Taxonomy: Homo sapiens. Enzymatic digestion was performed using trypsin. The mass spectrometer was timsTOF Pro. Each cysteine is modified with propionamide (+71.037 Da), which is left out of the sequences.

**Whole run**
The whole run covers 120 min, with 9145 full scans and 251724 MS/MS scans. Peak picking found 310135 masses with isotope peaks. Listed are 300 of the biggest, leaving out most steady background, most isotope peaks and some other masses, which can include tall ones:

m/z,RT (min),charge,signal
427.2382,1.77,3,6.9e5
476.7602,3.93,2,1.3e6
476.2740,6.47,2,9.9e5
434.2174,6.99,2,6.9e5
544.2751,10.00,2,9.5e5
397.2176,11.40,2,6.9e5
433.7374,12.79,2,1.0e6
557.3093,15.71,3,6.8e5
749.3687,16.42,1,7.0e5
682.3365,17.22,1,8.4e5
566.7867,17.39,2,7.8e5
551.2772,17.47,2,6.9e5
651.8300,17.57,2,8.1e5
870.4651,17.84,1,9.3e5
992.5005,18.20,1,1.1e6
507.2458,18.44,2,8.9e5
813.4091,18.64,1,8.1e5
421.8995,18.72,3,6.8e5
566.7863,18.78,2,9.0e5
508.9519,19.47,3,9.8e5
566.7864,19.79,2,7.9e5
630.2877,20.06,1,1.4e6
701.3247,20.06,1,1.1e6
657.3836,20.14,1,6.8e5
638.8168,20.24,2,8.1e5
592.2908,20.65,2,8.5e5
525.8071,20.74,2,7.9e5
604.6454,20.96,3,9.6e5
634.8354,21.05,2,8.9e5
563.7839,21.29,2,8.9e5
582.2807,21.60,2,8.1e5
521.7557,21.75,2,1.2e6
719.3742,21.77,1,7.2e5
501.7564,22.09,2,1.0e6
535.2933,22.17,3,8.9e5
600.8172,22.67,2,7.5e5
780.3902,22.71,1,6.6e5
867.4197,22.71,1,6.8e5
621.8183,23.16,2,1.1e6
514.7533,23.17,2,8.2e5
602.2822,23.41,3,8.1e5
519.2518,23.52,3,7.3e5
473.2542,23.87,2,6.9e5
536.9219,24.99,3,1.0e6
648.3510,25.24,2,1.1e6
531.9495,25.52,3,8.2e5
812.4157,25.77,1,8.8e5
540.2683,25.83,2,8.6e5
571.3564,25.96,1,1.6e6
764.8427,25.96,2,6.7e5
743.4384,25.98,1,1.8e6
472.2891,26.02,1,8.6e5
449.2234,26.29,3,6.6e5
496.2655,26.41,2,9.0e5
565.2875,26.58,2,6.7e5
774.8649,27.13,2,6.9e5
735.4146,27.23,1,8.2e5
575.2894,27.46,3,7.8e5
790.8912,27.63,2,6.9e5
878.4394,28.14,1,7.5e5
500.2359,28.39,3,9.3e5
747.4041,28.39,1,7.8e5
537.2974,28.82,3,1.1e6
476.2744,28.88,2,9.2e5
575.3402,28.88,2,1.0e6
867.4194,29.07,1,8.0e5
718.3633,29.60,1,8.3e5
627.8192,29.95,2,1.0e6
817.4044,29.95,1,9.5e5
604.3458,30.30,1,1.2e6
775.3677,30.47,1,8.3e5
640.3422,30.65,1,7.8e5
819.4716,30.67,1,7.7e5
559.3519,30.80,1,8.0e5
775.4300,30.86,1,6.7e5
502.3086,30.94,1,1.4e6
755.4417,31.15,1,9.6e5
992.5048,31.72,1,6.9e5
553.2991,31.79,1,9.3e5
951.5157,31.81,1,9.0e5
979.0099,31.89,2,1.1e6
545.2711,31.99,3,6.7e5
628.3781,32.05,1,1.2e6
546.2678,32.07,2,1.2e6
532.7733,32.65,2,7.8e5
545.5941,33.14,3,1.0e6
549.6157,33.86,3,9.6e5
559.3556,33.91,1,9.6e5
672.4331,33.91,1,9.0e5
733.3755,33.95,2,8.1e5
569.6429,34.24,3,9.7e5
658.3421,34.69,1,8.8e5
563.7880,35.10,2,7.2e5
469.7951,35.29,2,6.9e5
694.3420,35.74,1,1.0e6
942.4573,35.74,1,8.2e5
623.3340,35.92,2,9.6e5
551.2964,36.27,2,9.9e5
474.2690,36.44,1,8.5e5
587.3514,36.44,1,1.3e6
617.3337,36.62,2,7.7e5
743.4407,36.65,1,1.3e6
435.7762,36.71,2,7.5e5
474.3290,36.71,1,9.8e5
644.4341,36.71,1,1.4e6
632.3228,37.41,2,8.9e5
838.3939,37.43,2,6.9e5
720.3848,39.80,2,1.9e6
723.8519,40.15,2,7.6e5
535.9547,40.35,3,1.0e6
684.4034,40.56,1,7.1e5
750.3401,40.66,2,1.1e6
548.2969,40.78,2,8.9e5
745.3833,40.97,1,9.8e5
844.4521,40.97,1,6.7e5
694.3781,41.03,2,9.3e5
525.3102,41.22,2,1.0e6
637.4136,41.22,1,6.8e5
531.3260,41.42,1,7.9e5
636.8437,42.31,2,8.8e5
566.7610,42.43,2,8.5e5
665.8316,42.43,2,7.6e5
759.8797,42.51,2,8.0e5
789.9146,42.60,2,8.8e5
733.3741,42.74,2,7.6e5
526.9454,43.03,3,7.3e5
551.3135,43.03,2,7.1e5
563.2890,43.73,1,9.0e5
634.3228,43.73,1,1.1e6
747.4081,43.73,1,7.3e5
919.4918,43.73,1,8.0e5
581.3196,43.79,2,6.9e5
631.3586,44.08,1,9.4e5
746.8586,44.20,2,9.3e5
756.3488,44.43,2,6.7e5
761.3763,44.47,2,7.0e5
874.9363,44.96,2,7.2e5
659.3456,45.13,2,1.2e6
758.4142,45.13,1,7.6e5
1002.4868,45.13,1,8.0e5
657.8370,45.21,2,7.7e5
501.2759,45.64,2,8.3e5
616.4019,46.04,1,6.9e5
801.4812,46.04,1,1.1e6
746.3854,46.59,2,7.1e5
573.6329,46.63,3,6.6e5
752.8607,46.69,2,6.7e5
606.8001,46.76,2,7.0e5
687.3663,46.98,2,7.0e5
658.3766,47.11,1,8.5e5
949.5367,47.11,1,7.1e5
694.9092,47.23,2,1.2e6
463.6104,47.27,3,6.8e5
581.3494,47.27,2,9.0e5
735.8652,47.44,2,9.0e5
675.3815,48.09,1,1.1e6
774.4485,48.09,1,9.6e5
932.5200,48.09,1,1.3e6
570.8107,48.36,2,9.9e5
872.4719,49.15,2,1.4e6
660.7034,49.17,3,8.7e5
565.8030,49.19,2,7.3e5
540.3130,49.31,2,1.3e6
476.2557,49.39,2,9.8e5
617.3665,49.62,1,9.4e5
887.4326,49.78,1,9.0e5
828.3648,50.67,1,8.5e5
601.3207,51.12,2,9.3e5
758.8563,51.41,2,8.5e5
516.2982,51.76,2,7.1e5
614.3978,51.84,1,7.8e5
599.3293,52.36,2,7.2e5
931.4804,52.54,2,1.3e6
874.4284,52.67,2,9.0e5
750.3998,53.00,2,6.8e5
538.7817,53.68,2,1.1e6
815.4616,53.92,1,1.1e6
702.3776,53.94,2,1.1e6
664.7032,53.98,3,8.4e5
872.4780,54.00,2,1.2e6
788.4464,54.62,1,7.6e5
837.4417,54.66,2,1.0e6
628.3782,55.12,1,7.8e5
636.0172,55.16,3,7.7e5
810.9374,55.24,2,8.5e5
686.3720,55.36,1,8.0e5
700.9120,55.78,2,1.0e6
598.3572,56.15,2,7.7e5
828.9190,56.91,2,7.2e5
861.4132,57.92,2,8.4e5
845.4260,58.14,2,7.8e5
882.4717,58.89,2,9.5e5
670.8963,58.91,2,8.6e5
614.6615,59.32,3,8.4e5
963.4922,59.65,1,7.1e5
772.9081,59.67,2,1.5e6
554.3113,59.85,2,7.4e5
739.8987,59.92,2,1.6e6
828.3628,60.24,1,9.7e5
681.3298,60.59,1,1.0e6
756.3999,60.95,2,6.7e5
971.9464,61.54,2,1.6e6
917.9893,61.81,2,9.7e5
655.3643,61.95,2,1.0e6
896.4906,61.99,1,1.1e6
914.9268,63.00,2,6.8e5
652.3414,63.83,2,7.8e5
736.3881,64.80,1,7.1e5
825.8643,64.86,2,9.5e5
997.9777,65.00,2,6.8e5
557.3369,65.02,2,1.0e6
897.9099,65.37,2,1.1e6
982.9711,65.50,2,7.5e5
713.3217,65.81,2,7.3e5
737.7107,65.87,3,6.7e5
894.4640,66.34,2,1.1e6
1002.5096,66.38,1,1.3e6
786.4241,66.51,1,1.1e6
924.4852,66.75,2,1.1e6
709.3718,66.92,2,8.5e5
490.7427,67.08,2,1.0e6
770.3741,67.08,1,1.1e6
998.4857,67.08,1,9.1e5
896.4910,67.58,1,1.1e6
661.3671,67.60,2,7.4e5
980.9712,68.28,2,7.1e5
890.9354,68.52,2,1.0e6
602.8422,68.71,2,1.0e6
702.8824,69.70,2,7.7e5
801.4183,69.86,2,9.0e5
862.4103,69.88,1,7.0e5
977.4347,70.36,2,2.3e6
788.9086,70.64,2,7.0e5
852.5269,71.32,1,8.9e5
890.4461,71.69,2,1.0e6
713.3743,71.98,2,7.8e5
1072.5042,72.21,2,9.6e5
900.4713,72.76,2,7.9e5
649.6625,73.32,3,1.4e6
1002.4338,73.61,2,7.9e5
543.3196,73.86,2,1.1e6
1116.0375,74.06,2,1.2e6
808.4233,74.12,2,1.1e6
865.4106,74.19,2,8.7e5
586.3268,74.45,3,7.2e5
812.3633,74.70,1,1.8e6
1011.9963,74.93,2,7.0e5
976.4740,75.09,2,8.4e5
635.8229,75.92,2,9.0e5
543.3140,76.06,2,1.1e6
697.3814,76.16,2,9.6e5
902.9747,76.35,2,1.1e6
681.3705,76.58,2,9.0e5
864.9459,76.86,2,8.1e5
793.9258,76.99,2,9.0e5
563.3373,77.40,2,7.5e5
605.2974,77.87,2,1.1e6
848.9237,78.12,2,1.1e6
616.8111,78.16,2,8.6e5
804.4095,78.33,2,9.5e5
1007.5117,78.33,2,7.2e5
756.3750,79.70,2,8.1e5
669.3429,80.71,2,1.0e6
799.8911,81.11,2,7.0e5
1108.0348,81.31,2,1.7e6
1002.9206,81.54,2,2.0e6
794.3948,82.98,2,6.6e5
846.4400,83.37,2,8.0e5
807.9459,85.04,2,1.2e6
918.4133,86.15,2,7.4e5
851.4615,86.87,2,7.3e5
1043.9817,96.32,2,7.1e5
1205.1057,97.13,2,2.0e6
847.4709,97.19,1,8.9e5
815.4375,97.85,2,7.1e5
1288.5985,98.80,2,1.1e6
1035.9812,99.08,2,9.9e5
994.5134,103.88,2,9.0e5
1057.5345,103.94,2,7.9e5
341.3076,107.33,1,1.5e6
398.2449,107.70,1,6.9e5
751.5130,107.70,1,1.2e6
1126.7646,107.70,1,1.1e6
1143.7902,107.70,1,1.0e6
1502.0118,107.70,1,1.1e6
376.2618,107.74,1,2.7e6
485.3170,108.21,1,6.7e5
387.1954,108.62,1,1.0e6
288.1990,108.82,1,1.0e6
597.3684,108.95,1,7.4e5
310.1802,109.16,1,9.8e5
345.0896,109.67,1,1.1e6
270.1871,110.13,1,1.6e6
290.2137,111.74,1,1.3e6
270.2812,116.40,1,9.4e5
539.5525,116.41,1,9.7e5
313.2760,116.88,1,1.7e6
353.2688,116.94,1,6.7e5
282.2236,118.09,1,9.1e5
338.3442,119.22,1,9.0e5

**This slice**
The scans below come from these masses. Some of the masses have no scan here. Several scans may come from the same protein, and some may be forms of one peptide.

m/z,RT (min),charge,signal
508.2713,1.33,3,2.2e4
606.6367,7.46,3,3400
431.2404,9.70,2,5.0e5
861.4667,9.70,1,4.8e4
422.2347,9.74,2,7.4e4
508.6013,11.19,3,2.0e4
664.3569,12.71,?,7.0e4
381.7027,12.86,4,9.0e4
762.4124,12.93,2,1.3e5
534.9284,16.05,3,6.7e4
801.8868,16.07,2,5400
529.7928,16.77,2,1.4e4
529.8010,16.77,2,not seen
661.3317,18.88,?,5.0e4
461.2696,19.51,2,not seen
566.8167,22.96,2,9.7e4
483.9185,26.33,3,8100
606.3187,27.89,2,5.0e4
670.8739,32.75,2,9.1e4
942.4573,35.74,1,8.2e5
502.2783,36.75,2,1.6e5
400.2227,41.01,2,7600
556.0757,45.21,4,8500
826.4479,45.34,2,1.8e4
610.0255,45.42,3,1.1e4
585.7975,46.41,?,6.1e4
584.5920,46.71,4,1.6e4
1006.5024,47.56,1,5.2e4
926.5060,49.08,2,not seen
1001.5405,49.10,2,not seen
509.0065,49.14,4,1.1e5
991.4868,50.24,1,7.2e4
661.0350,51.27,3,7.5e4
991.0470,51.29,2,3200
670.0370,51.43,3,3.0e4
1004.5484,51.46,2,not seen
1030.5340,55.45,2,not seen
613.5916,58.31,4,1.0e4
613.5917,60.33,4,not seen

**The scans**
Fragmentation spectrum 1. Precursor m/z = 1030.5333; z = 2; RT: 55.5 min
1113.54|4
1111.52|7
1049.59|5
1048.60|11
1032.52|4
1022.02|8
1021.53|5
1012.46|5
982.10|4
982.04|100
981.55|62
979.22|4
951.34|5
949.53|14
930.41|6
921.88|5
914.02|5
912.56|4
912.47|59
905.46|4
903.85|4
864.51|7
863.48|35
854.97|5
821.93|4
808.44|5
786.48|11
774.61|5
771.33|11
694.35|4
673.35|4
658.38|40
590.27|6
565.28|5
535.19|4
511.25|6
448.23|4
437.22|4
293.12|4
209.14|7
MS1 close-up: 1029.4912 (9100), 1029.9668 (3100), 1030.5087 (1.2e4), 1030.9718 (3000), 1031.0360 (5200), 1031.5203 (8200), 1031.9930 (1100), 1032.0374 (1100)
Suggested sequence: HVPGGGS[Phospho]VQIVYKPVDLSK
Conf.: strong
Protein: Microtubule-associated protein tau (MAPT, P10636)
Interpreted peaks: 658.38 = y6, 786.48 = y7, 1048.60 = y9, 912.47 = y17(2+), 448.23 = b5, 771.33 = b8, 1012.46 = b10, 863.48 = y17-H3PO4(2+), 673.35 = b8-H3PO4, 209.14 = a2, 981.55 = precursor-H3PO4(2+), 1021.53 = precursor-H2O(2+), 1022.02 = precursor-NH3(2+), 982.04 = precursor-H3PO4(2+) isotope

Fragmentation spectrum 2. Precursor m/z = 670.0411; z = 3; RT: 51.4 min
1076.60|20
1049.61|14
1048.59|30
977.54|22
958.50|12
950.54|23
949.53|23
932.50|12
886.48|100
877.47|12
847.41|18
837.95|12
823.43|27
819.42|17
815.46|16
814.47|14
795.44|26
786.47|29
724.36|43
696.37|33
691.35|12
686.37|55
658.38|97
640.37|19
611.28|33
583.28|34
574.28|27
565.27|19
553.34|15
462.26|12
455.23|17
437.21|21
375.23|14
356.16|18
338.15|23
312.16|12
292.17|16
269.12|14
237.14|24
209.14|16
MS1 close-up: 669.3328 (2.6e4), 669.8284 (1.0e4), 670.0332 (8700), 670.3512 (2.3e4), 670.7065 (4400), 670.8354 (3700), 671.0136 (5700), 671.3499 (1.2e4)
Suggested sequence: HVPGGGSVQIVYKPVDLS[Formyl]K
Conf.: very weak
Protein: Microtubule-associated protein tau (MAPT, P10636), if the peptide is right
Interpreted peaks: 375.23 = y3, 686.37 = y6, 814.47 = y7, 977.54 = y8, 1076.60 = y9, 886.48 = y17(2+), 237.14 = b2, 691.35 = b8, 819.42 = b9, 932.50 = b10, 877.47 = y17-H2O(2+), 574.28 = b7-H2O, 209.14 = a2, 269.12 = internal PGGG, 312.16 = internal PVD, 455.23 = internal PGGGSV

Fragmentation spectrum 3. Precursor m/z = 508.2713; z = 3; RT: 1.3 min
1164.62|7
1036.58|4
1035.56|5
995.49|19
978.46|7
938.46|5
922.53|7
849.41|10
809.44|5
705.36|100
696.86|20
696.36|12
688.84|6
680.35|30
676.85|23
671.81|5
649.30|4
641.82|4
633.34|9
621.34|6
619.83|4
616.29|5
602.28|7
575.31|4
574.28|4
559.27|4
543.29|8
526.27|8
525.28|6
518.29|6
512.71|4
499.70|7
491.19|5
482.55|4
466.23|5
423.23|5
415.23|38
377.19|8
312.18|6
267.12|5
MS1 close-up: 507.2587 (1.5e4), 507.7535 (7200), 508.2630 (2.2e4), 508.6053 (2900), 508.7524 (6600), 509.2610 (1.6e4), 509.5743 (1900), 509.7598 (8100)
Suggested sequence: IGSTENLKHQPGGGK
Conf.: very strong
Protein: Microtubule-associated protein tau (MAPT, P10636)
Interpreted peaks: 415.23 = y5, 543.29 = y6, 680.35 = y7, 1035.56 = y10, 518.29 = y10(2+), 1164.62 = y11, 633.34 = y12(2+), 676.85 = y13(2+), 705.36 = y14(2+), 602.28 = b6, 688.84 = b14(2+), 526.27 = y6-NH3, 696.36 = y14-H2O(2+), 574.28 = a6, 696.86 = y14-H2O(2+) isotope

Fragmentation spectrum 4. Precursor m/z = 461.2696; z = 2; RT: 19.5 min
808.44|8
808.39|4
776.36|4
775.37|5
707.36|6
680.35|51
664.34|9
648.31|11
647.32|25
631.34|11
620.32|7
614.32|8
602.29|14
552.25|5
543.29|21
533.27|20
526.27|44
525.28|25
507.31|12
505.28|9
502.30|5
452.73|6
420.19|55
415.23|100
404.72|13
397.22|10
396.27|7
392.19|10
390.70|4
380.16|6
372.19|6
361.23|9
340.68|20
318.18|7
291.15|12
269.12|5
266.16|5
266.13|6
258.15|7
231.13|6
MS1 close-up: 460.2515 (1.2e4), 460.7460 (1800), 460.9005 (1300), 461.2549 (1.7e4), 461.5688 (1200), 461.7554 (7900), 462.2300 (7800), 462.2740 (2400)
Compared with scan 3, this peptide measures about 601.27 Da lighter. Recurring here: that scan's y5, y6 and y7. Shifted by that mass, divided by the ion's charge: that scan's y14(2+) to 404.72 (y8(2+) here).
Suggested sequence: LKHQPGGGK
Conf.: very strong
Protein: Microtubule-associated protein tau (MAPT, P10636)
Interpreted peaks: 318.18 = y4, 415.23 = y5, 543.29 = y6, 680.35 = y7, 340.68 = y7(2+), 808.44 = y8, 404.72 = y8(2+), 507.31 = b4, 526.27 = y6-NH3, 361.23 = b3-H2O, 266.13 = internal HQ, 266.16 = internal KH, 269.12 = internal PGGG

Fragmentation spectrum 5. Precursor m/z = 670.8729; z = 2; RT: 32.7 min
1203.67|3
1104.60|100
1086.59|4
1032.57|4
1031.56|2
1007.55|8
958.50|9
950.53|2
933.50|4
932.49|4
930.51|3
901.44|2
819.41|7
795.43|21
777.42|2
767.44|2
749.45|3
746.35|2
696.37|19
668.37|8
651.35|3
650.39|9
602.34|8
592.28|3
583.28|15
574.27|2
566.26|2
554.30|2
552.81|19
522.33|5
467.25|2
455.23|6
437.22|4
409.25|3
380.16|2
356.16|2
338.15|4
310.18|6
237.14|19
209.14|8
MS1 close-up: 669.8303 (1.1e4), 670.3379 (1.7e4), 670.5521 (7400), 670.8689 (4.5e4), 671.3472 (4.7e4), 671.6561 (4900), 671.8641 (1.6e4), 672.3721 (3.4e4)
Suggested sequence: HVPGGGSVQIVYK
Conf.: very strong
Protein: Microtubule-associated protein tau (MAPT, P10636)
Interpreted peaks: 310.18 = y2, 409.25 = y3, 522.33 = y4, 650.39 = y5, 749.45 = y6, 950.53 = y9, 1007.55 = y10, 1104.60 = y11, 552.81 = y11(2+), 1203.67 = y12, 602.34 = y12(2+), 237.14 = b2, 592.28 = b7, 819.41 = b9, 932.49 = b10, 1031.56 = b11, 933.50 = y9-NH3, 467.25 = y9-NH3(2+), 1086.59 = y11-H2O, 574.27 = b7-H2O, 209.14 = a2, 455.23 = internal PGGGSV

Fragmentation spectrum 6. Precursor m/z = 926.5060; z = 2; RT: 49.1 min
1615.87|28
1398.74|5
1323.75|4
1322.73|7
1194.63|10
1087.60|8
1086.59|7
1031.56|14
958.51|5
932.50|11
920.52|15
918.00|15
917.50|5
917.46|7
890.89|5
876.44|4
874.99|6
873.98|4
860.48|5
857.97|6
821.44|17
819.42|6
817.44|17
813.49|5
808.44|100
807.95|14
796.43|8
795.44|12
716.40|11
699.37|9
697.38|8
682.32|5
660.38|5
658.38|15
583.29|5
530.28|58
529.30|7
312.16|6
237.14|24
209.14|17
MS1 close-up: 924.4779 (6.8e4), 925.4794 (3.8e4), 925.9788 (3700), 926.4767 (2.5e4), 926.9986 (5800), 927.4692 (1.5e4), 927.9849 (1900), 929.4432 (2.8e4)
Relative to scan 5, this peptide measures about 511.27 Da heavier. Shared peaks include scan 5's b2, b9, b10 and b11. Moved by the same mass, divided by the ion's charge: scan 5's y2 to 821.44 (y7 here), y3 to 920.52 (y8 here), y11 to 1615.87 (y16 here), y11(2+) to 808.44 (y16(2+) here), y12(2+) to 857.97 (y17(2+) here).
Suggested sequence: HVPGGGSVQIVYKPVDLS
Conf.: very strong
Protein: Microtubule-associated protein tau (MAPT, P10636)
Interpreted peaks: 530.28 = y5, 658.38 = y6, 821.44 = y7, 920.52 = y8, 1615.87 = y16, 808.44 = y16(2+), 857.97 = y17(2+), 237.14 = b2, 819.42 = b9, 932.50 = b10, 1031.56 = b11, 1194.63 = b12, 1322.73 = b13, 817.44 = b16(2+), 873.98 = b17(2+), 209.14 = a2, 917.50 = precursor-H2O(2+), 918.00 = precursor-NH3(2+), 312.16 = internal PVD

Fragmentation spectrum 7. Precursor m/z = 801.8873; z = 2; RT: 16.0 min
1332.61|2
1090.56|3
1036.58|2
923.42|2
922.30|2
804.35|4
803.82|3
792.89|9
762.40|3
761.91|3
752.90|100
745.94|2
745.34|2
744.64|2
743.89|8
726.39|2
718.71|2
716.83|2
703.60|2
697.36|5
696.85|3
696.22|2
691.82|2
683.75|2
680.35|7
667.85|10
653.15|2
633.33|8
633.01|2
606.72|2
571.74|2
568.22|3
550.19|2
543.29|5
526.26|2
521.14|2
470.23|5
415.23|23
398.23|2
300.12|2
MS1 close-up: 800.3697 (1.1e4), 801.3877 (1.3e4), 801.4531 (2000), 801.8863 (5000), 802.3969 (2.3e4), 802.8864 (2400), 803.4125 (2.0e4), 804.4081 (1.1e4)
Against scan 3, this peptide measures about 79.97 Da heavier. Recurring here: scan 3's y5, y6, y7 and y12(2+). Shifted by that mass, divided by the ion's charge: that scan's y13(2+) to 716.83, y14(2+) to 745.34.
Suggested sequence: IGS[Phospho]TENLKHQPGGGK
Conf.: strong
Protein: Microtubule-associated protein tau (MAPT, P10636)
Interpreted peaks: 415.23 = y5, 543.29 = y6, 680.35 = y7, 633.33 = y12(2+), 716.83 = y13(2+), 745.34 = y14(2+), 923.42 = b8, 526.26 = y6-NH3, 667.85 = y13-H3PO4(2+), 470.23 = b5-H3PO4, 550.19 = b5-H2O, 697.36 = b7-H3PO4, 1090.56 = b10-H3PO4, 752.90 = precursor-H3PO4(2+), 792.89 = precursor-H2O(2+)

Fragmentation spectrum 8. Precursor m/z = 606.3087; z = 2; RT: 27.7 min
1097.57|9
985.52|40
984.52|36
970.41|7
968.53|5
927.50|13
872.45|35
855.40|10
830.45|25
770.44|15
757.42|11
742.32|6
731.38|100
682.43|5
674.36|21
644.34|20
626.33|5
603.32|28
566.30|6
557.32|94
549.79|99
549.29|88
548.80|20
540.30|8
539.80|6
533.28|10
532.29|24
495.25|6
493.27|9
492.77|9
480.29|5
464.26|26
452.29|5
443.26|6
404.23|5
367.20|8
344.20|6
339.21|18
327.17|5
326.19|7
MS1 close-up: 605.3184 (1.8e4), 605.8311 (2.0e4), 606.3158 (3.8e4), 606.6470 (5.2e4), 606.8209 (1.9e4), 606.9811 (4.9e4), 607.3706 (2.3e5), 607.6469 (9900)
Suggested sequence: KLDLSNVQS[Phospho]K
Conf.: very strong
Protein: Microtubule-associated protein tau (MAPT, P10636)
Interpreted peaks: 742.32 = y6, 855.40 = y7, 970.41 = y8, 770.44 = b7, 344.20 = y3-H3PO4, 443.26 = y4-H3PO4, 644.34 = y6-H3PO4, 757.42 = y7-H3PO4, 872.45 = y8-H3PO4, 985.52 = y9-H3PO4, 493.27 = y9-H3PO4(2+), 339.21 = b3-H2O, 452.29 = b4-H2O, 540.30 = b5-NH3, 557.32 = precursor-H3PO4(2+)

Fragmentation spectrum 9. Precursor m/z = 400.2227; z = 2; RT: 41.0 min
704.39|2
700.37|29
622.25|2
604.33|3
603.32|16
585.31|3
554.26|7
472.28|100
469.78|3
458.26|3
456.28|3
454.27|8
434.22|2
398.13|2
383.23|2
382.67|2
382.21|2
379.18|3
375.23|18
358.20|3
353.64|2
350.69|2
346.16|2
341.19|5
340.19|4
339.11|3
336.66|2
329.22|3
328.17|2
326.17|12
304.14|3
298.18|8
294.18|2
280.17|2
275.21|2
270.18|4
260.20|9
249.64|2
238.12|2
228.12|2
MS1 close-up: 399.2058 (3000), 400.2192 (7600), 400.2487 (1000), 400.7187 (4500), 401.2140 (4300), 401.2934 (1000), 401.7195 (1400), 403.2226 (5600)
Suggested sequence: VPMPDLK
Conf.: very strong
Protein: Microtubule-associated protein tau (MAPT, P10636)
Interpreted peaks: 260.20 = y2, 375.23 = y3, 472.28 = y4, 603.32 = y5, 700.37 = y6, 350.69 = y6(2+), 328.17 = b3, 358.20 = y3-NH3, 454.27 = y4-H2O, 585.31 = y5-H2O, 326.17 = internal PDL, 554.26 = internal PMPDL

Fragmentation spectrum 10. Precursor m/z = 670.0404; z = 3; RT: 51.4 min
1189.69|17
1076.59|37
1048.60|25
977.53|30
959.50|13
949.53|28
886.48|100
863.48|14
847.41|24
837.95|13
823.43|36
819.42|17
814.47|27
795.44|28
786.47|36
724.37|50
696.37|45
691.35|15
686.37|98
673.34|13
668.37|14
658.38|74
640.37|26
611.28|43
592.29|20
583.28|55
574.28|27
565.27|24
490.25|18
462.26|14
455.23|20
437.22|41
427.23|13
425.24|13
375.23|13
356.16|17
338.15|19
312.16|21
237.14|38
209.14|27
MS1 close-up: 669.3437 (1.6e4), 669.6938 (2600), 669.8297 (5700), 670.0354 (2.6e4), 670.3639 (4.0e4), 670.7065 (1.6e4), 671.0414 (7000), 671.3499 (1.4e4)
Suggested sequence: unassigned

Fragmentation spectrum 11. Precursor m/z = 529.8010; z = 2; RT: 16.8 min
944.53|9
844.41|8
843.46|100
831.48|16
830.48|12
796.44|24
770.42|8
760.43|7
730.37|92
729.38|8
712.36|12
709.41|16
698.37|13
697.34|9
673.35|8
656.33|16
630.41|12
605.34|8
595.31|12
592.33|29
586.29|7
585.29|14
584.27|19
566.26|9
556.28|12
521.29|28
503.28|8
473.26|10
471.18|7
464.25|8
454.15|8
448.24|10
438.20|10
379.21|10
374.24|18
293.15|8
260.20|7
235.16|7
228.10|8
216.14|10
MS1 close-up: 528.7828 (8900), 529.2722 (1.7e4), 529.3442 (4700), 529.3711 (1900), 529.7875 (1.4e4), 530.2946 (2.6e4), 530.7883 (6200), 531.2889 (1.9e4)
Suggested sequence: SKIGST[Dehydrated]ENLK
Conf.: weak
Lower-ranked matches: SKIGS[Dehydrated]TENLK (very weak)
The doubt is over which residue is modified.
Protein: Microtubule-associated protein tau (MAPT, P10636)
Interpreted peaks for the first candidate: 260.20 = y2, 374.24 = y3, 503.28 = y4, 673.35 = y6, 730.37 = y7, 843.46 = y8, 216.14 = b2, 656.33 = y6-NH3, 712.36 = y7-H2O, 448.24 = b9-NH3(2+), 521.29 = precursor-NH3(2+)

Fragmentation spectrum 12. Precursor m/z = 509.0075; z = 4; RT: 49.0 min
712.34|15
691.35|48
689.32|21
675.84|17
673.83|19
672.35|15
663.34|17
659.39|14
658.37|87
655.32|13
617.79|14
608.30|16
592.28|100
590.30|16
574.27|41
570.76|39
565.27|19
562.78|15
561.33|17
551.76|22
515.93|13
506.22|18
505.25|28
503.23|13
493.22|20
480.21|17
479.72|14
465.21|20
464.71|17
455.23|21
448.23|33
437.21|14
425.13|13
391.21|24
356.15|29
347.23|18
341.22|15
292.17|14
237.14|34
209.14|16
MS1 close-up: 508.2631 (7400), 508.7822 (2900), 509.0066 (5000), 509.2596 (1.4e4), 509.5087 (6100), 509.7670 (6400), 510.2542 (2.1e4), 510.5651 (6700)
Suggested sequence: not identified

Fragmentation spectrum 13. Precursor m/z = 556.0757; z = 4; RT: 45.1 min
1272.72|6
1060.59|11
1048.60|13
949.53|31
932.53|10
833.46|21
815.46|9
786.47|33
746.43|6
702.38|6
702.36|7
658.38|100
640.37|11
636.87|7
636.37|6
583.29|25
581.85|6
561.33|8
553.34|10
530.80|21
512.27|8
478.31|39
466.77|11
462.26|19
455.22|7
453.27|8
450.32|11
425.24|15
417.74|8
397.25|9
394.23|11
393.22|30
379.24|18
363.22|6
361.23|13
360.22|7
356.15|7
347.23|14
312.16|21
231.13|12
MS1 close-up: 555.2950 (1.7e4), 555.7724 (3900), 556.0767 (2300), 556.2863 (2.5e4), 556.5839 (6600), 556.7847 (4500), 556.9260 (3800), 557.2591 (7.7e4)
Compared with scan 1, the neutral mass is about 161.22 Da heavier. Shared peaks include scan 1's y6, y7 and y9. Shifted by that mass: scan 1's b8 to 932.53 (b10 here).
Suggested sequence: IKHVPGGGSVQIVYKPVDLSK
Conf.: very strong
Protein: Microtubule-associated protein tau (MAPT, P10636)
Interpreted peaks: 347.23 = y3, 462.26 = y4, 561.33 = y5, 658.38 = y6, 786.47 = y7, 949.53 = y8, 1048.60 = y9, 379.24 = b3, 478.31 = b4, 746.43 = b8, 833.46 = b9, 932.53 = b10, 466.77 = b10(2+), 1060.59 = b11, 530.80 = b11(2+), 636.87 = b13(2+), 640.37 = y6-H2O, 636.37 = y11-H2O(2+), 361.23 = b3-H2O, 815.46 = b9-H2O, 450.32 = a4, 312.16 = internal PVD, 425.24 = internal PVDL, 455.22 = internal PGGGSV, 512.27 = internal PVDLS

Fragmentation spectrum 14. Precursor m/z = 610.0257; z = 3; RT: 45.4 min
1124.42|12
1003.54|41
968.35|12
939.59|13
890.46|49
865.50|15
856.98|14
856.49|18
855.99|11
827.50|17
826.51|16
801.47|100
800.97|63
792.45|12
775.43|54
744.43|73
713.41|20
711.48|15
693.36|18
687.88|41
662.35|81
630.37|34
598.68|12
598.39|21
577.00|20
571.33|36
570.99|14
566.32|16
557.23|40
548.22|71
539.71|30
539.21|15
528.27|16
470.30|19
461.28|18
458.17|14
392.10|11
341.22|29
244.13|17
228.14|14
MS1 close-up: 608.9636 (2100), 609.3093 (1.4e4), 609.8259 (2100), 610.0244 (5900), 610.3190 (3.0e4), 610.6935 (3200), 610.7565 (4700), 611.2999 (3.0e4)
Suggested sequence: VQIIN[Deamidated]KKLDLSNVQSK
Conf.: very strong
Protein: Microtubule-associated protein tau (MAPT, P10636)
Interpreted peaks: 461.28 = y4, 662.35 = y6, 775.43 = y7, 890.46 = y8, 1003.54 = y9, 566.32 = y10(2+), 630.37 = y11(2+), 687.88 = y12(2+), 744.43 = y13(2+), 800.97 = y14(2+), 228.14 = b2, 341.22 = b3, 792.45 = y14-NH3(2+), 855.99 = y15-H2O(2+), 856.49 = y15-NH3(2+), 244.13 = internal N[Deamidated]K, 470.30 = internal IIN[Deamidated]K, 801.47 = y14(2+) isotope

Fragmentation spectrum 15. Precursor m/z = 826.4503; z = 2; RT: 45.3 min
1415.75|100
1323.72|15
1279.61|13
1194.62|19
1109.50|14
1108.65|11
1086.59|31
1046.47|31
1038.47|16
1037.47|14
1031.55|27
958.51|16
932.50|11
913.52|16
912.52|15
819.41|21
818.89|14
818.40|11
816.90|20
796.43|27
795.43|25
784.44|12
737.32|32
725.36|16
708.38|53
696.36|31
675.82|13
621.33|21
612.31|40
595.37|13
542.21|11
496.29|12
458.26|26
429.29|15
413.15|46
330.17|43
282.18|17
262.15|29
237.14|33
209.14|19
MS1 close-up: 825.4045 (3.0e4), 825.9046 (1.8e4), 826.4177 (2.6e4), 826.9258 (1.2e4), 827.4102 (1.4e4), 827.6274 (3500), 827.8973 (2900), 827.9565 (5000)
Against scan 6, this peptide measures about 200.11 Da lighter. The peaks in common include that scan's b2, b9, b10, b11 and b12. Shifted by that mass, divided by the ion's charge: that scan's y5 to 330.17 (y3 here), y6 to 458.26 (y4 here), y7 to 621.33 (y5 here), y16 to 1415.75 (y14 here), y16(2+) to 708.38 (y14(2+) here).
Suggested sequence: HVPGGGSVQIVYKPVD
Conf.: strong
Protein: Microtubule-associated protein tau (MAPT, P10636)
Interpreted peaks: 330.17 = y3, 458.26 = y4, 621.33 = y5, 1415.75 = y14, 708.38 = y14(2+), 237.14 = b2, 819.41 = b9, 932.50 = b10, 1031.55 = b11, 1194.62 = b12, 209.14 = a2

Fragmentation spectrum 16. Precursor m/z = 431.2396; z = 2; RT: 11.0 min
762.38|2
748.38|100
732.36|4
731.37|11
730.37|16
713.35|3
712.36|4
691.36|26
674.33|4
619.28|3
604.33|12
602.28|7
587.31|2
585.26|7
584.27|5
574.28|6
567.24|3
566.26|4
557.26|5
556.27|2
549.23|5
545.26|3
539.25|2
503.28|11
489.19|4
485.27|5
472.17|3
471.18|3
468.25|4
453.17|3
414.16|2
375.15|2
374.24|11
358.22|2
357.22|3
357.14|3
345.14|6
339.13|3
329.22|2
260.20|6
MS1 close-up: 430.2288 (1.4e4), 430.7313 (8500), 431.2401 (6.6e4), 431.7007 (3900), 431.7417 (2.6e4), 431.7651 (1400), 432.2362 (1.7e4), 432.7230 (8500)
Relative to scan 3, the neutral mass is about 661.33 Da lighter. Recurring here: scan 3's b6. Shifted by that mass: that scan's y10 to 374.24 (y3 here), y11 to 503.28 (y4 here).
Suggested sequence: IGSTENLK
Conf.: very strong
Protein: Microtubule-associated protein tau (MAPT, P10636)
Interpreted peaks: 260.20 = y2, 374.24 = y3, 503.28 = y4, 604.33 = y5, 691.36 = y6, 748.38 = y7, 602.28 = b6, 485.27 = y4-H2O, 587.31 = y5-NH3, 674.33 = y6-NH3, 730.37 = y7-H2O, 584.27 = b6-H2O, 574.28 = a6, 345.14 = internal TEN, 375.15 = internal GSTE

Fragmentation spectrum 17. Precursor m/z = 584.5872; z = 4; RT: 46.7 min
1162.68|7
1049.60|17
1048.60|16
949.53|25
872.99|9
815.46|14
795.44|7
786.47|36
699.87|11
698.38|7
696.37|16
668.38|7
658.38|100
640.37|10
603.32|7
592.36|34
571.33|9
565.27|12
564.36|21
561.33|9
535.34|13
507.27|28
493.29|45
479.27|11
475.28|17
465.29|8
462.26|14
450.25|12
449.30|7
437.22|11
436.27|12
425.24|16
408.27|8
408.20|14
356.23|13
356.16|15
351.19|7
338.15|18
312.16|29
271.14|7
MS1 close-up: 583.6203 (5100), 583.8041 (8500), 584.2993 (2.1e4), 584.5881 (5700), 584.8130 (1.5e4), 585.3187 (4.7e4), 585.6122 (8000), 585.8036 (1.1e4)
Relative to scan 13, this peptide measures about 114.05 Da heavier. Recurring here: scan 13's y4, y5, y6, y7, y8 and y9. Shifted by that mass: scan 13's b3 to 493.29 (b4 here), b4 to 592.36 (b5 here).
Suggested sequence: NIKHVPGGGSVQIVYKPVDLSK
Conf.: strong
Protein: Microtubule-associated protein tau (MAPT, P10636)
Interpreted peaks: 462.26 = y4, 561.33 = y5, 658.38 = y6, 786.47 = y7, 949.53 = y8, 475.28 = y8(2+), 1048.60 = y9, 795.44 = y15(2+), 356.23 = b3, 493.29 = b4, 592.36 = b5, 640.37 = y6-H2O, 815.46 = y16-NH3(2+), 465.29 = a4, 564.36 = a5, 312.16 = internal PVD, 356.16 = internal PGGGS, 425.24 = internal PVDL, 1049.60 = y9 isotope

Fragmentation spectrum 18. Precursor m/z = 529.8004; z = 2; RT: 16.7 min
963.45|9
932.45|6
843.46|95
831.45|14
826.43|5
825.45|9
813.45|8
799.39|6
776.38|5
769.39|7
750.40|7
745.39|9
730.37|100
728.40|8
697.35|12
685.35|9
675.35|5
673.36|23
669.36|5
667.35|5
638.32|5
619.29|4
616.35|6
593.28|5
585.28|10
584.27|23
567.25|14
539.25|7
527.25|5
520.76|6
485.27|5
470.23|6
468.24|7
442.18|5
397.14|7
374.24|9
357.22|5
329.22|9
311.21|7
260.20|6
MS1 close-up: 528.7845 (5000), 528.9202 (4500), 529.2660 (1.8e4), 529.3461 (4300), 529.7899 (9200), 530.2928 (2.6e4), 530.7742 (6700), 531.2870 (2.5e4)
Relative to scan 16, the neutral mass is about 197.12 Da heavier. The peaks in common include scan 16's y2 and y3. Moved by the same mass: scan 16's b6 to 799.39 (b8 here).
Suggested sequence: SKIGSTE[Dehydrated]NLK
Conf.: weak
Lower-ranked matches: SKIGST[Dehydrated]ENLK (very weak); SKIGS[Dehydrated]TENLK (very weak)
The doubt is over which residue is modified.
Protein: Microtubule-associated protein tau (MAPT, P10636)
Interpreted peaks for the first candidate: 260.20 = y2, 374.24 = y3, 485.27 = y4, 673.36 = y6, 730.37 = y7, 843.46 = y8, 329.22 = b3, 685.35 = b7, 799.39 = b8, 357.22 = y3-NH3, 468.24 = y4-NH3, 825.45 = y8-H2O, 826.43 = y8-NH3, 311.21 = b3-H2O

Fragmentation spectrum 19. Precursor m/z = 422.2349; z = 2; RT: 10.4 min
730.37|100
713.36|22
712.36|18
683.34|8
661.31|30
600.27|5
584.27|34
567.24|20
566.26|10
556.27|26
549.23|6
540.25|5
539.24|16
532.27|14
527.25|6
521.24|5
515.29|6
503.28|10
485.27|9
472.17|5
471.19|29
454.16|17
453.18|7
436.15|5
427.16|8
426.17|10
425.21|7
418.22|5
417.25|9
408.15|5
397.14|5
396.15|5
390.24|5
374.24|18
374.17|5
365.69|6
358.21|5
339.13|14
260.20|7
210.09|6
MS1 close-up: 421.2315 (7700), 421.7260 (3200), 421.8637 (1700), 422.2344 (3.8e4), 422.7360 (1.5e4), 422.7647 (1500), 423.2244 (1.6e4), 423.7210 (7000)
Suggested sequence: IGST[Dehydrated]ENLK
Conf.: weak
Lower-ranked matches: IGS[Dehydrated]TENLK (very weak); IGSTE[Dehydrated]NLK (very weak)
The doubt is over which residue is modified.
Protein: Microtubule-associated protein tau (MAPT, P10636)
Interpreted peaks for the first candidate: 260.20 = y2, 374.24 = y3, 503.28 = y4, 730.37 = y7, 365.69 = y7(2+), 584.27 = b6, 485.27 = y4-H2O, 712.36 = y7-H2O, 713.36 = y7-NH3, 566.26 = b6-H2O, 567.24 = b6-NH3, 556.27 = a6

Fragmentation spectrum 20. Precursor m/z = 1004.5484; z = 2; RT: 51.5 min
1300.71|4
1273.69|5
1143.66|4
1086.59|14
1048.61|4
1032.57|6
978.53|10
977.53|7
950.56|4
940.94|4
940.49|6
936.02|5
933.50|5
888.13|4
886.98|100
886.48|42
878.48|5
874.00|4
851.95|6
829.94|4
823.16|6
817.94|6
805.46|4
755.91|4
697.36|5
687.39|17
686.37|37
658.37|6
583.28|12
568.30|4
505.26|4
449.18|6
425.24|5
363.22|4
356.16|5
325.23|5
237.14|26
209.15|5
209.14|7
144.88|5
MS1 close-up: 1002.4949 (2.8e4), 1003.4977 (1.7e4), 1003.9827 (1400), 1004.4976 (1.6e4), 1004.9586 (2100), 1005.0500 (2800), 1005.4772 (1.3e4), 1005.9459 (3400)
Suggested sequence: HVPGGGSVQIVYKPVDLS[Formyl]K
Conf.: very weak
Lower-ranked matches: HVPGGGSVQIVYKPVDLSK[Formyl] (very weak)
The doubt is over which residue is modified.
Protein: Microtubule-associated protein tau (MAPT, P10636), if the peptide is right
Interpreted peaks for the first candidate: 686.37 = y6, 977.53 = y8, 886.48 = y17(2+), 936.02 = y18(2+), 237.14 = b2, 505.26 = b6, 874.00 = b17(2+), 1300.71 = y11-NH3, 209.14 = a2, 356.16 = internal PGGGS, 425.24 = internal PVDL

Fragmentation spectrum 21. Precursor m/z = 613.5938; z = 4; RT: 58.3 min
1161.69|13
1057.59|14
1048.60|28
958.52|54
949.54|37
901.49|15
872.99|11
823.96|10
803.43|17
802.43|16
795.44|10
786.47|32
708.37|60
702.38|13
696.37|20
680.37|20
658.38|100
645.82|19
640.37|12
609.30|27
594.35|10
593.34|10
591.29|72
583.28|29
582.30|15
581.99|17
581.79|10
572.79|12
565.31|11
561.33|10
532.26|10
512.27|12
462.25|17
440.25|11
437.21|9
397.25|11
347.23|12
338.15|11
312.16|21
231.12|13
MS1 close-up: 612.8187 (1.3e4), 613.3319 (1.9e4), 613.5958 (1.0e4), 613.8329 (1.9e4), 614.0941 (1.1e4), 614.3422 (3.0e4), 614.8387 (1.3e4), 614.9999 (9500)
Against scan 17, this peptide measures about 116.03 Da heavier. The peaks in common include that scan's y4, y5, y6, y7, y8, y9 and y15(2+). Shifted by that mass: that scan's b5 to 708.37 (b6 here).
Suggested sequence: DN[Deamidated]IKHVPGGGSVQIVYKPVDLSK
Conf.: strong
Protein: Microtubule-associated protein tau (MAPT, P10636)
Interpreted peaks: 347.23 = y3, 462.25 = y4, 561.33 = y5, 658.38 = y6, 786.47 = y7, 949.54 = y8, 1048.60 = y9, 1161.69 = y10, 795.44 = y15(2+), 823.96 = y16(2+), 581.99 = y17(3+), 609.30 = b5, 708.37 = b6, 532.26 = b11(2+), 581.79 = b12(2+), 645.82 = b13(2+), 702.38 = b14(2+), 640.37 = y6-H2O, 591.29 = b5-H2O, 572.79 = b12-H2O(2+), 680.37 = a6, 312.16 = internal PVD, 440.25 = internal KPVD, 512.27 = internal PVDLS

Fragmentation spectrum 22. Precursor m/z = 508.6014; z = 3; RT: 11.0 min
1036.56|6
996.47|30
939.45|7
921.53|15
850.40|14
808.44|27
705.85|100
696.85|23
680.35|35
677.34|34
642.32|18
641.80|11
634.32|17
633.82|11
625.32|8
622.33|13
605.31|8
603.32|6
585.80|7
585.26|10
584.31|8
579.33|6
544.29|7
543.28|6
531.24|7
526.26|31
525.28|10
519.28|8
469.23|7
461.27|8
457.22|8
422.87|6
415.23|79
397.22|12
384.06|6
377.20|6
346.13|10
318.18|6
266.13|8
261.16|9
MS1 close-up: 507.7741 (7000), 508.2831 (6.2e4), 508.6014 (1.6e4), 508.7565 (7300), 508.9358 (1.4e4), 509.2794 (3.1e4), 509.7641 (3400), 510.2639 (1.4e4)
Compared with scan 3, the neutral mass is about 0.99 Da heavier. Recurring here: that scan's y5, y6 and y7. Moved by the same mass, divided by the ion's charge: that scan's y10 to 1036.56, y12(2+) to 633.82, y13(2+) to 677.34, y14(2+) to 705.85.
Suggested sequence: IGSTEN[Deamidated]LKHQPGGGK
Conf.: very strong
Protein: Microtubule-associated protein tau (MAPT, P10636)
Interpreted peaks: 261.16 = y3, 318.18 = y4, 415.23 = y5, 543.28 = y6, 680.35 = y7, 808.44 = y8, 921.53 = y9, 461.27 = y9(2+), 1036.56 = y10, 633.82 = y12(2+), 677.34 = y13(2+), 705.85 = y14(2+), 526.26 = y6-NH3, 625.32 = y12-NH3(2+), 696.85 = y14-H2O(2+), 585.26 = b6-H2O, 266.13 = internal HQ, 346.13 = internal TEN[Deamidated], 634.32 = y12(2+) isotope

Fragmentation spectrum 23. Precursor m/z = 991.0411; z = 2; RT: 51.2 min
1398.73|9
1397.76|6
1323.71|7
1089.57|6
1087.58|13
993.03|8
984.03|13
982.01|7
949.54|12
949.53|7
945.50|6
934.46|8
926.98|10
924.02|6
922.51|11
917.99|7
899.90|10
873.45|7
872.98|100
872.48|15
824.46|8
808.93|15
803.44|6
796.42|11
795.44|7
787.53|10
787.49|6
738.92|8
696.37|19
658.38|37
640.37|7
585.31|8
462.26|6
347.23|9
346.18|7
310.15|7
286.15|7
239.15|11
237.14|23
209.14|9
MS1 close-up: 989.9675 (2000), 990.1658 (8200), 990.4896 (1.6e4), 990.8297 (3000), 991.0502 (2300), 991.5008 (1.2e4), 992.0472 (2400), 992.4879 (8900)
Against scan 21, the neutral mass is about 470.28 Da lighter. Recurring here: that scan's y3, y4, y6 and y8.
Suggested sequence: HVPGGGSVQ[Deamidated]IVYKPVDLSK
Conf.: strong
Protein: Microtubule-associated protein tau (MAPT, P10636)
Interpreted peaks: 347.23 = y3, 462.26 = y4, 658.38 = y6, 949.54 = y8, 738.92 = y13(2+), 824.46 = y16(2+), 872.98 = y17(2+), 922.51 = y18(2+), 237.14 = b2, 1323.71 = b13, 917.99 = b18(2+), 640.37 = y6-H2O, 808.93 = b16-H2O(2+), 209.14 = a2

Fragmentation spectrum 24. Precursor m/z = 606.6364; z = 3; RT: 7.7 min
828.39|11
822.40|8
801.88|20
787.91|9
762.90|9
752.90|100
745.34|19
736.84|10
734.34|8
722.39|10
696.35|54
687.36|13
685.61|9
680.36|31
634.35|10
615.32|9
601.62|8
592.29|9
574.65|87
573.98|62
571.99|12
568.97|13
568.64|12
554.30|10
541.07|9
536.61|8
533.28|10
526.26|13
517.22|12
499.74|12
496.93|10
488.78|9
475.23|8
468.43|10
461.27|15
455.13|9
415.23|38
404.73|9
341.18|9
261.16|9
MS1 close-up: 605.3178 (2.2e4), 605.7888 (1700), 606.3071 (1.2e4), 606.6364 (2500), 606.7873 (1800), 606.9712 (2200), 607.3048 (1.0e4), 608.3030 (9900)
Against scan 7, the neutral mass is about 215.13 Da heavier. The peaks in common include scan 7's y5, y7 and y14(2+).
Suggested sequence: SKIGS[Phospho]TENLKHQPGGGK
Conf.: weak
Lower-ranked matches: SKIGST[Phospho]ENLKHQPGGGK (very weak)
The doubt is over which residue is modified.
Protein: Microtubule-associated protein tau (MAPT, P10636)
Interpreted peaks for the first candidate: 261.16 = y3, 415.23 = y5, 680.36 = y7, 404.73 = y8(2+), 461.27 = y9(2+), 745.34 = y14(2+), 801.88 = y15(2+), 526.26 = y6-NH3, 696.35 = y14-H3PO4(2+), 736.84 = y14-NH3(2+), 752.90 = y15-H3PO4(2+), 573.98 = precursor-H3PO4(3+)

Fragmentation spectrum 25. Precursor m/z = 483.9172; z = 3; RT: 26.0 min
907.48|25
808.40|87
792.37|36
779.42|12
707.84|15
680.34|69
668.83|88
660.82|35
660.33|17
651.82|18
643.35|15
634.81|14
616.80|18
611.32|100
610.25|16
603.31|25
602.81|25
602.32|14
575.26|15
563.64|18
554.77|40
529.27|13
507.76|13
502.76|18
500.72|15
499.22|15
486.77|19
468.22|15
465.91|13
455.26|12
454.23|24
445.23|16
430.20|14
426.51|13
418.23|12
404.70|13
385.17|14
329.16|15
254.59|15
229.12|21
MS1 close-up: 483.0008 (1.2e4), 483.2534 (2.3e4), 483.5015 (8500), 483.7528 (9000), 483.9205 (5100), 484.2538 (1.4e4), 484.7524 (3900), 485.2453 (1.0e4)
Suggested sequence: LDLSNVQSKCGSK
Conf.: very strong
Protein: Microtubule-associated protein tau (MAPT, P10636)
Interpreted peaks: 680.34 = y6, 808.40 = y7, 404.70 = y7(2+), 907.48 = y8, 454.23 = y8(2+), 554.77 = y10(2+), 611.32 = y11(2+), 668.83 = y12(2+), 229.12 = b2, 445.23 = y8-H2O(2+), 602.32 = y11-H2O(2+), 602.81 = y11-NH3(2+), 430.20 = internal DLSN

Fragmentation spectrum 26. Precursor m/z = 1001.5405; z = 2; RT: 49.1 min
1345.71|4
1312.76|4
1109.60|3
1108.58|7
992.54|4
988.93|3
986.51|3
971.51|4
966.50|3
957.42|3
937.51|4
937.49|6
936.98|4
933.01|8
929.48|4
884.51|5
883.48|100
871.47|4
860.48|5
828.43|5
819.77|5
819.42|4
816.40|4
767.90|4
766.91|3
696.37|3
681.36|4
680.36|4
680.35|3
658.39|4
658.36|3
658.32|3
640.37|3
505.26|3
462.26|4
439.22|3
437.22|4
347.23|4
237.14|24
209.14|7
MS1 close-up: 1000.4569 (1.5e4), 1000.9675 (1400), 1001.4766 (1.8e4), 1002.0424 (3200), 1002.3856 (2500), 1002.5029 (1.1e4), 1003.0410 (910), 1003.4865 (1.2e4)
Suggested sequence: HVPGGGSVQIVYKPVDLSK + a sodium ion in place of a proton (+21.982 Da) (site open)
Conf.: weak
Protein: Microtubule-associated protein tau (MAPT, P10636), if the peptide is right
Interpreted peaks: 347.23 = y3, 680.36 = y6, 971.51 = y8, 883.48 = y17(2+), 933.01 = y18(2+), 237.14 = b2, 505.26 = b6, 819.42 = b9, 828.43 = b16(2+), 209.14 = a2, 992.54 = precursor-H2O(2+)

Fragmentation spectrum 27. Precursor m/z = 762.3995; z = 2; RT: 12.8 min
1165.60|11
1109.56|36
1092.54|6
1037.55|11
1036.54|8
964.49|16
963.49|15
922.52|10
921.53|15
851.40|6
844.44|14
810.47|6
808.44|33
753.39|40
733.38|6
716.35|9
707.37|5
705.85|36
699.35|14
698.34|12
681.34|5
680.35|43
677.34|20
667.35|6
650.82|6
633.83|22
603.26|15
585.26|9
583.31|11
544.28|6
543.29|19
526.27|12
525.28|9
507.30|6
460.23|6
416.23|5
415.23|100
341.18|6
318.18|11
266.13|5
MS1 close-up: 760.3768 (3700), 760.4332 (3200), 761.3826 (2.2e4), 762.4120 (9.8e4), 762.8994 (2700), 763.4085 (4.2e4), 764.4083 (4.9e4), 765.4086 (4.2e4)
The same neutral mass as scan 22, at another charge, but 2 min later. The peaks in common include that scan's y6, y7, y8, y9, y10, y12(2+), y13(2+) and y14(2+).
Suggested sequence: IGSTEN[Deamidated]LKHQPGGGK
Conf.: very strong
Protein: Microtubule-associated protein tau (MAPT, P10636)
Interpreted peaks: 318.18 = y4, 415.23 = y5, 543.29 = y6, 680.35 = y7, 808.44 = y8, 921.53 = y9, 1036.54 = y10, 1165.60 = y11, 583.31 = y11(2+), 633.83 = y12(2+), 677.34 = y13(2+), 705.85 = y14(2+), 603.26 = b6, 716.35 = b7, 844.44 = b8, 1109.56 = b10, 526.27 = y6-NH3, 341.18 = b4-H2O, 585.26 = b6-H2O, 698.34 = b7-H2O, 963.49 = b9-H2O, 964.49 = b9-NH3, 1092.54 = b10-NH3, 753.39 = precursor-H2O(2+)

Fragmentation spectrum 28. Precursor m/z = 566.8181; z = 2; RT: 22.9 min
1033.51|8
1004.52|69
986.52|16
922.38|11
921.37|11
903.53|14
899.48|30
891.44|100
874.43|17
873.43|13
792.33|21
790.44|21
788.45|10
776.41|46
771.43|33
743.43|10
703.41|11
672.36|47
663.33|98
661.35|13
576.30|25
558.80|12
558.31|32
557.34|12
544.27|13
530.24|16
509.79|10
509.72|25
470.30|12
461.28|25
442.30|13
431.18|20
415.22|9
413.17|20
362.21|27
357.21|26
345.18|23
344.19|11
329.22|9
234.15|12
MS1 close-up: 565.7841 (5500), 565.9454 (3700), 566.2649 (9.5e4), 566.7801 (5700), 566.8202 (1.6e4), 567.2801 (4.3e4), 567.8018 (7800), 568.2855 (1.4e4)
Compared with scan 8, the neutral mass is about 78.98 Da lighter. Shifted by that mass: scan 8's y6 to 663.33, y7 to 776.41, y8 to 891.44.
Suggested sequence: KLDLSN[Deamidated]VQSK
Conf.: very strong
Protein: Microtubule-associated protein tau (MAPT, P10636)
Interpreted peaks: 234.15 = y2, 362.21 = y3, 461.28 = y4, 576.30 = y5, 663.33 = y6, 776.41 = y7, 891.44 = y8, 1004.52 = y9, 357.21 = b3, 470.30 = b4, 557.34 = b5, 672.36 = b6, 771.43 = b7, 899.48 = b8, 986.52 = b9, 344.19 = y3-H2O, 345.18 = y3-NH3, 873.43 = y8-H2O, 874.43 = y8-NH3, 329.22 = a3, 442.30 = a4, 743.43 = a7, 558.31 = precursor-NH3(2+), 415.22 = internal LSN[Deamidated]V, 431.18 = internal DLSN[Deamidated]

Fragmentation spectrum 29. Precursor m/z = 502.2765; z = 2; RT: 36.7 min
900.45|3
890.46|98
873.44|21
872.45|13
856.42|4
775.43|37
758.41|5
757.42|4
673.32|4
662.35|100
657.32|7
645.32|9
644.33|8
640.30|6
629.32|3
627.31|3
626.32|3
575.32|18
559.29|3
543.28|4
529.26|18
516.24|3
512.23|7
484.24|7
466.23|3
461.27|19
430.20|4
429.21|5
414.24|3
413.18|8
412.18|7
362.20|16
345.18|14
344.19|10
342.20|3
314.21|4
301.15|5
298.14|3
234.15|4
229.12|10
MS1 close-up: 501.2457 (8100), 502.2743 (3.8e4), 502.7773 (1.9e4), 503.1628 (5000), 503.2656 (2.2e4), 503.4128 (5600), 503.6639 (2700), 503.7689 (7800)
Relative to scan 25, this peptide measures about 446.19 Da lighter. Shared peaks include that scan's b2. Shifted by that mass: that scan's y6 to 234.15 (y2 here), y7 to 362.20 (y3 here).
Suggested sequence: LDLSNVQSK
Conf.: very strong
Protein: Microtubule-associated protein tau (MAPT, P10636)
Interpreted peaks: 234.15 = y2, 362.20 = y3, 461.27 = y4, 575.32 = y5, 662.35 = y6, 775.43 = y7, 890.46 = y8, 229.12 = b2, 342.20 = b3, 543.28 = b5, 344.19 = y3-H2O, 345.18 = y3-NH3, 644.33 = y6-H2O, 645.32 = y6-NH3, 757.42 = y7-H2O, 758.41 = y7-NH3, 872.45 = y8-H2O, 873.44 = y8-NH3, 314.21 = a3, 301.15 = internal SNV, 414.24 = internal LSNV, 429.21 = internal SNVQ

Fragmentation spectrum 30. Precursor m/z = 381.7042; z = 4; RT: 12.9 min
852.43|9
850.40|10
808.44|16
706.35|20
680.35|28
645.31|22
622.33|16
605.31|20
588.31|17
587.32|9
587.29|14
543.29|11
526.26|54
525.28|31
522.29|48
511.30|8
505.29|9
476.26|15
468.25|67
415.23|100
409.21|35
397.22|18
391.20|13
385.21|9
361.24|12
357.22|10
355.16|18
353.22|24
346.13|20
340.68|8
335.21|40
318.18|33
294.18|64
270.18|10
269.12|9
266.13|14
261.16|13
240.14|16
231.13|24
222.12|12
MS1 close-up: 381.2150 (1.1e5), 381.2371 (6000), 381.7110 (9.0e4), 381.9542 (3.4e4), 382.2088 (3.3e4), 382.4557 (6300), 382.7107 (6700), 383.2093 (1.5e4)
Suggested sequence: IGSTENLKHQPGGGK selected as M+1
Conf.: weak
Lower-ranked matches: IGSTEN[Deamidated]LKHQPGGGK (very weak)
The extra dalton could be deamidation or an isotope peak.
Protein: Microtubule-associated protein tau (MAPT, P10636)
Interpreted peaks for the first candidate: 261.16 = y3, 318.18 = y4, 415.23 = y5, 543.29 = y6, 680.35 = y7, 340.68 = y7(2+), 808.44 = y8, 526.26 = y6-NH3, 240.14 = b3-H2O, 269.12 = internal PGGG

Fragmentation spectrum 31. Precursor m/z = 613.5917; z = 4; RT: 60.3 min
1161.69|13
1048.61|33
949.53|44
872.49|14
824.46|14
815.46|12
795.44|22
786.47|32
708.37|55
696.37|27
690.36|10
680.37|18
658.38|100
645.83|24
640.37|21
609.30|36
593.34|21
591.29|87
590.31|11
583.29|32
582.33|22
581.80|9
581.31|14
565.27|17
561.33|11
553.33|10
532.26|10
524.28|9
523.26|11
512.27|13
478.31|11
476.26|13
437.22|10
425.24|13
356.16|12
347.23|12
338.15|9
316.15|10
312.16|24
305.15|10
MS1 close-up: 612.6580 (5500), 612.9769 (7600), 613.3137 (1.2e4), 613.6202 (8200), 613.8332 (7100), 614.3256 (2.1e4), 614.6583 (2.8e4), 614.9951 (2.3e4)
The same precursor as scan 21, but 2 min later. Recurring here: that scan's b13(2+), y3, y5, y6, y7, y8, y9 and y10.
Suggested sequence: DN[Deamidated]IKHVPGGGSVQIVYKPVDLSK
Conf.: strong
Protein: Microtubule-associated protein tau (MAPT, P10636)
Interpreted peaks: 347.23 = y3, 561.33 = y5, 658.38 = y6, 786.47 = y7, 949.53 = y8, 1048.61 = y9, 1161.69 = y10, 872.49 = y17(2+), 609.30 = b5, 305.15 = b5(2+), 708.37 = b6, 532.26 = b11(2+), 581.80 = b12(2+), 645.83 = b13(2+), 640.37 = y6-H2O, 591.29 = b5-H2O, 690.36 = b6-H2O, 523.26 = b11-H2O(2+), 316.15 = a3, 581.31 = a5, 680.37 = a6, 312.16 = internal PVD, 356.16 = internal PGGGS, 425.24 = internal PVDL, 478.31 = internal IKHV, 512.27 = internal PVDLS

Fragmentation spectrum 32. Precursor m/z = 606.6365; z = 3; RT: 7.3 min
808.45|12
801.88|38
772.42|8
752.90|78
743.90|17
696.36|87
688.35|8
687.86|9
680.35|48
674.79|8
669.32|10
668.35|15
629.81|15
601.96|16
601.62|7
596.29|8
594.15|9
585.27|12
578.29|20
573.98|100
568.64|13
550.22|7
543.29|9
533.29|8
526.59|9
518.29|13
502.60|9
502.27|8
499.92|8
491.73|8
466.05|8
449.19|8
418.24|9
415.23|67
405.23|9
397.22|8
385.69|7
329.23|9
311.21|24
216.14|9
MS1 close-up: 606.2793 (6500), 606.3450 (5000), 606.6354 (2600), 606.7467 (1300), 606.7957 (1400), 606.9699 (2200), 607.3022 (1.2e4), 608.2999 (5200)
Against scan 7, this peptide measures about 215.13 Da heavier. Shared peaks include that scan's y5, y6 and y7.
Suggested sequence: SKIGS[Phospho]TENLKHQPGGGK
Conf.: weak
Lower-ranked matches: SKIGST[Phospho]ENLKHQPGGGK (weak)
The doubt is over which residue is modified.
Protein: Microtubule-associated protein tau (MAPT, P10636)
Interpreted peaks for the first candidate: 415.23 = y5, 543.29 = y6, 680.35 = y7, 808.45 = y8, 518.29 = y10(2+), 801.88 = y15(2+), 216.14 = b2, 449.19 = b8(2+), 696.36 = y14-H3PO4(2+), 752.90 = y15-H3PO4(2+), 311.21 = b3-H2O, 629.81 = b11-NH3(2+), 573.98 = precursor-H3PO4(3+)

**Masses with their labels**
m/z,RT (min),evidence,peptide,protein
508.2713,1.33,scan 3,IGSTENLKHQPGGGK,MAPT
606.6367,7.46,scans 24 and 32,SKIGS[Phospho]TENLKHQPGGGK (site uncertain),MAPT
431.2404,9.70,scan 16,IGSTENLK,MAPT
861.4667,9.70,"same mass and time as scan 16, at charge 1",IGSTENLK,MAPT
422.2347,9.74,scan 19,IGST[Dehydrated]ENLK (site uncertain),MAPT
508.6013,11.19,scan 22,IGSTEN[Deamidated]LKHQPGGGK,MAPT
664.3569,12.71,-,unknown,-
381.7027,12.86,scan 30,IGSTENLKHQPGGGK selected as M+1 (uncertain),MAPT
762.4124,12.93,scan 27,IGSTEN[Deamidated]LKHQPGGGK,MAPT
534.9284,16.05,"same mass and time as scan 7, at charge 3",IGS[Phospho]TENLKHQPGGGK,MAPT
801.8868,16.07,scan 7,IGS[Phospho]TENLKHQPGGGK,MAPT
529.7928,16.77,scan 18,SKIGSTE[Dehydrated]NLK (site uncertain),MAPT
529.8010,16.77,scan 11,SKIGST[Dehydrated]ENLK (site uncertain),MAPT
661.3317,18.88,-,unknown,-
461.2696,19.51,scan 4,LKHQPGGGK,MAPT
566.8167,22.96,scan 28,KLDLSN[Deamidated]VQSK,MAPT
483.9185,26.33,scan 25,LDLSNVQSKCGSK,MAPT
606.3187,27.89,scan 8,KLDLSNVQS[Phospho]K,MAPT
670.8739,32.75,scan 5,HVPGGGSVQIVYK,MAPT
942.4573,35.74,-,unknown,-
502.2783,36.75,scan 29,LDLSNVQSK,MAPT
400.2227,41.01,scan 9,VPMPDLK,MAPT
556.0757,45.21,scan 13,IKHVPGGGSVQIVYKPVDLSK,MAPT
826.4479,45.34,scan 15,HVPGGGSVQIVYKPVD,MAPT
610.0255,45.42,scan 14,VQIIN[Deamidated]KKLDLSNVQSK,MAPT
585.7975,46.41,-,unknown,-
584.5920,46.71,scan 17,NIKHVPGGGSVQIVYKPVDLSK,MAPT
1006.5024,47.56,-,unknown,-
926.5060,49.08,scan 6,HVPGGGSVQIVYKPVDLS,MAPT
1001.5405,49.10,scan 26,"HVPGGGSVQIVYKPVDLSK and a sodium ion in place of a proton (+21.982 Da), position not fixed by the fragments (only a guess)","MAPT, if the peptide is right"
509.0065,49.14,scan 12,unknown,-
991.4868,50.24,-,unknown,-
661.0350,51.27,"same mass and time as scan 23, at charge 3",HVPGGGSVQ[Deamidated]IVYKPVDLSK,MAPT
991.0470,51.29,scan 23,HVPGGGSVQ[Deamidated]IVYKPVDLSK,MAPT
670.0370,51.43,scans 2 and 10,HVPGGGSVQIVYKPVDLS[Formyl]K (only a guess),"MAPT, if the peptide is right"
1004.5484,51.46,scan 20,HVPGGGSVQIVYKPVDLS[Formyl]K (only a guess),"MAPT, if the peptide is right"
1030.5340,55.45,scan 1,HVPGGGS[Phospho]VQIVYKPVDLSK,MAPT
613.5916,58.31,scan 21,DN[Deamidated]IKHVPGGGSVQIVYKPVDLSK,MAPT
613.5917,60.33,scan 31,DN[Deamidated]IKHVPGGGSVQIVYKPVDLSK,MAPT

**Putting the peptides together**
- Scans 1, 3, 4, 5, 6, 7, 8, 9, 11, 13, 14, 15, 16, 17, 18, 19, 21, 22, 23, 24, 25, 27, 28, 29, 30, 31 and 32: 17 peptides of Microtubule-associated protein tau (MAPT, P10636). These scans cover residues 565-571 and 575-634 of its 758 residues. Scans 2, 20 and 26 may belong here too.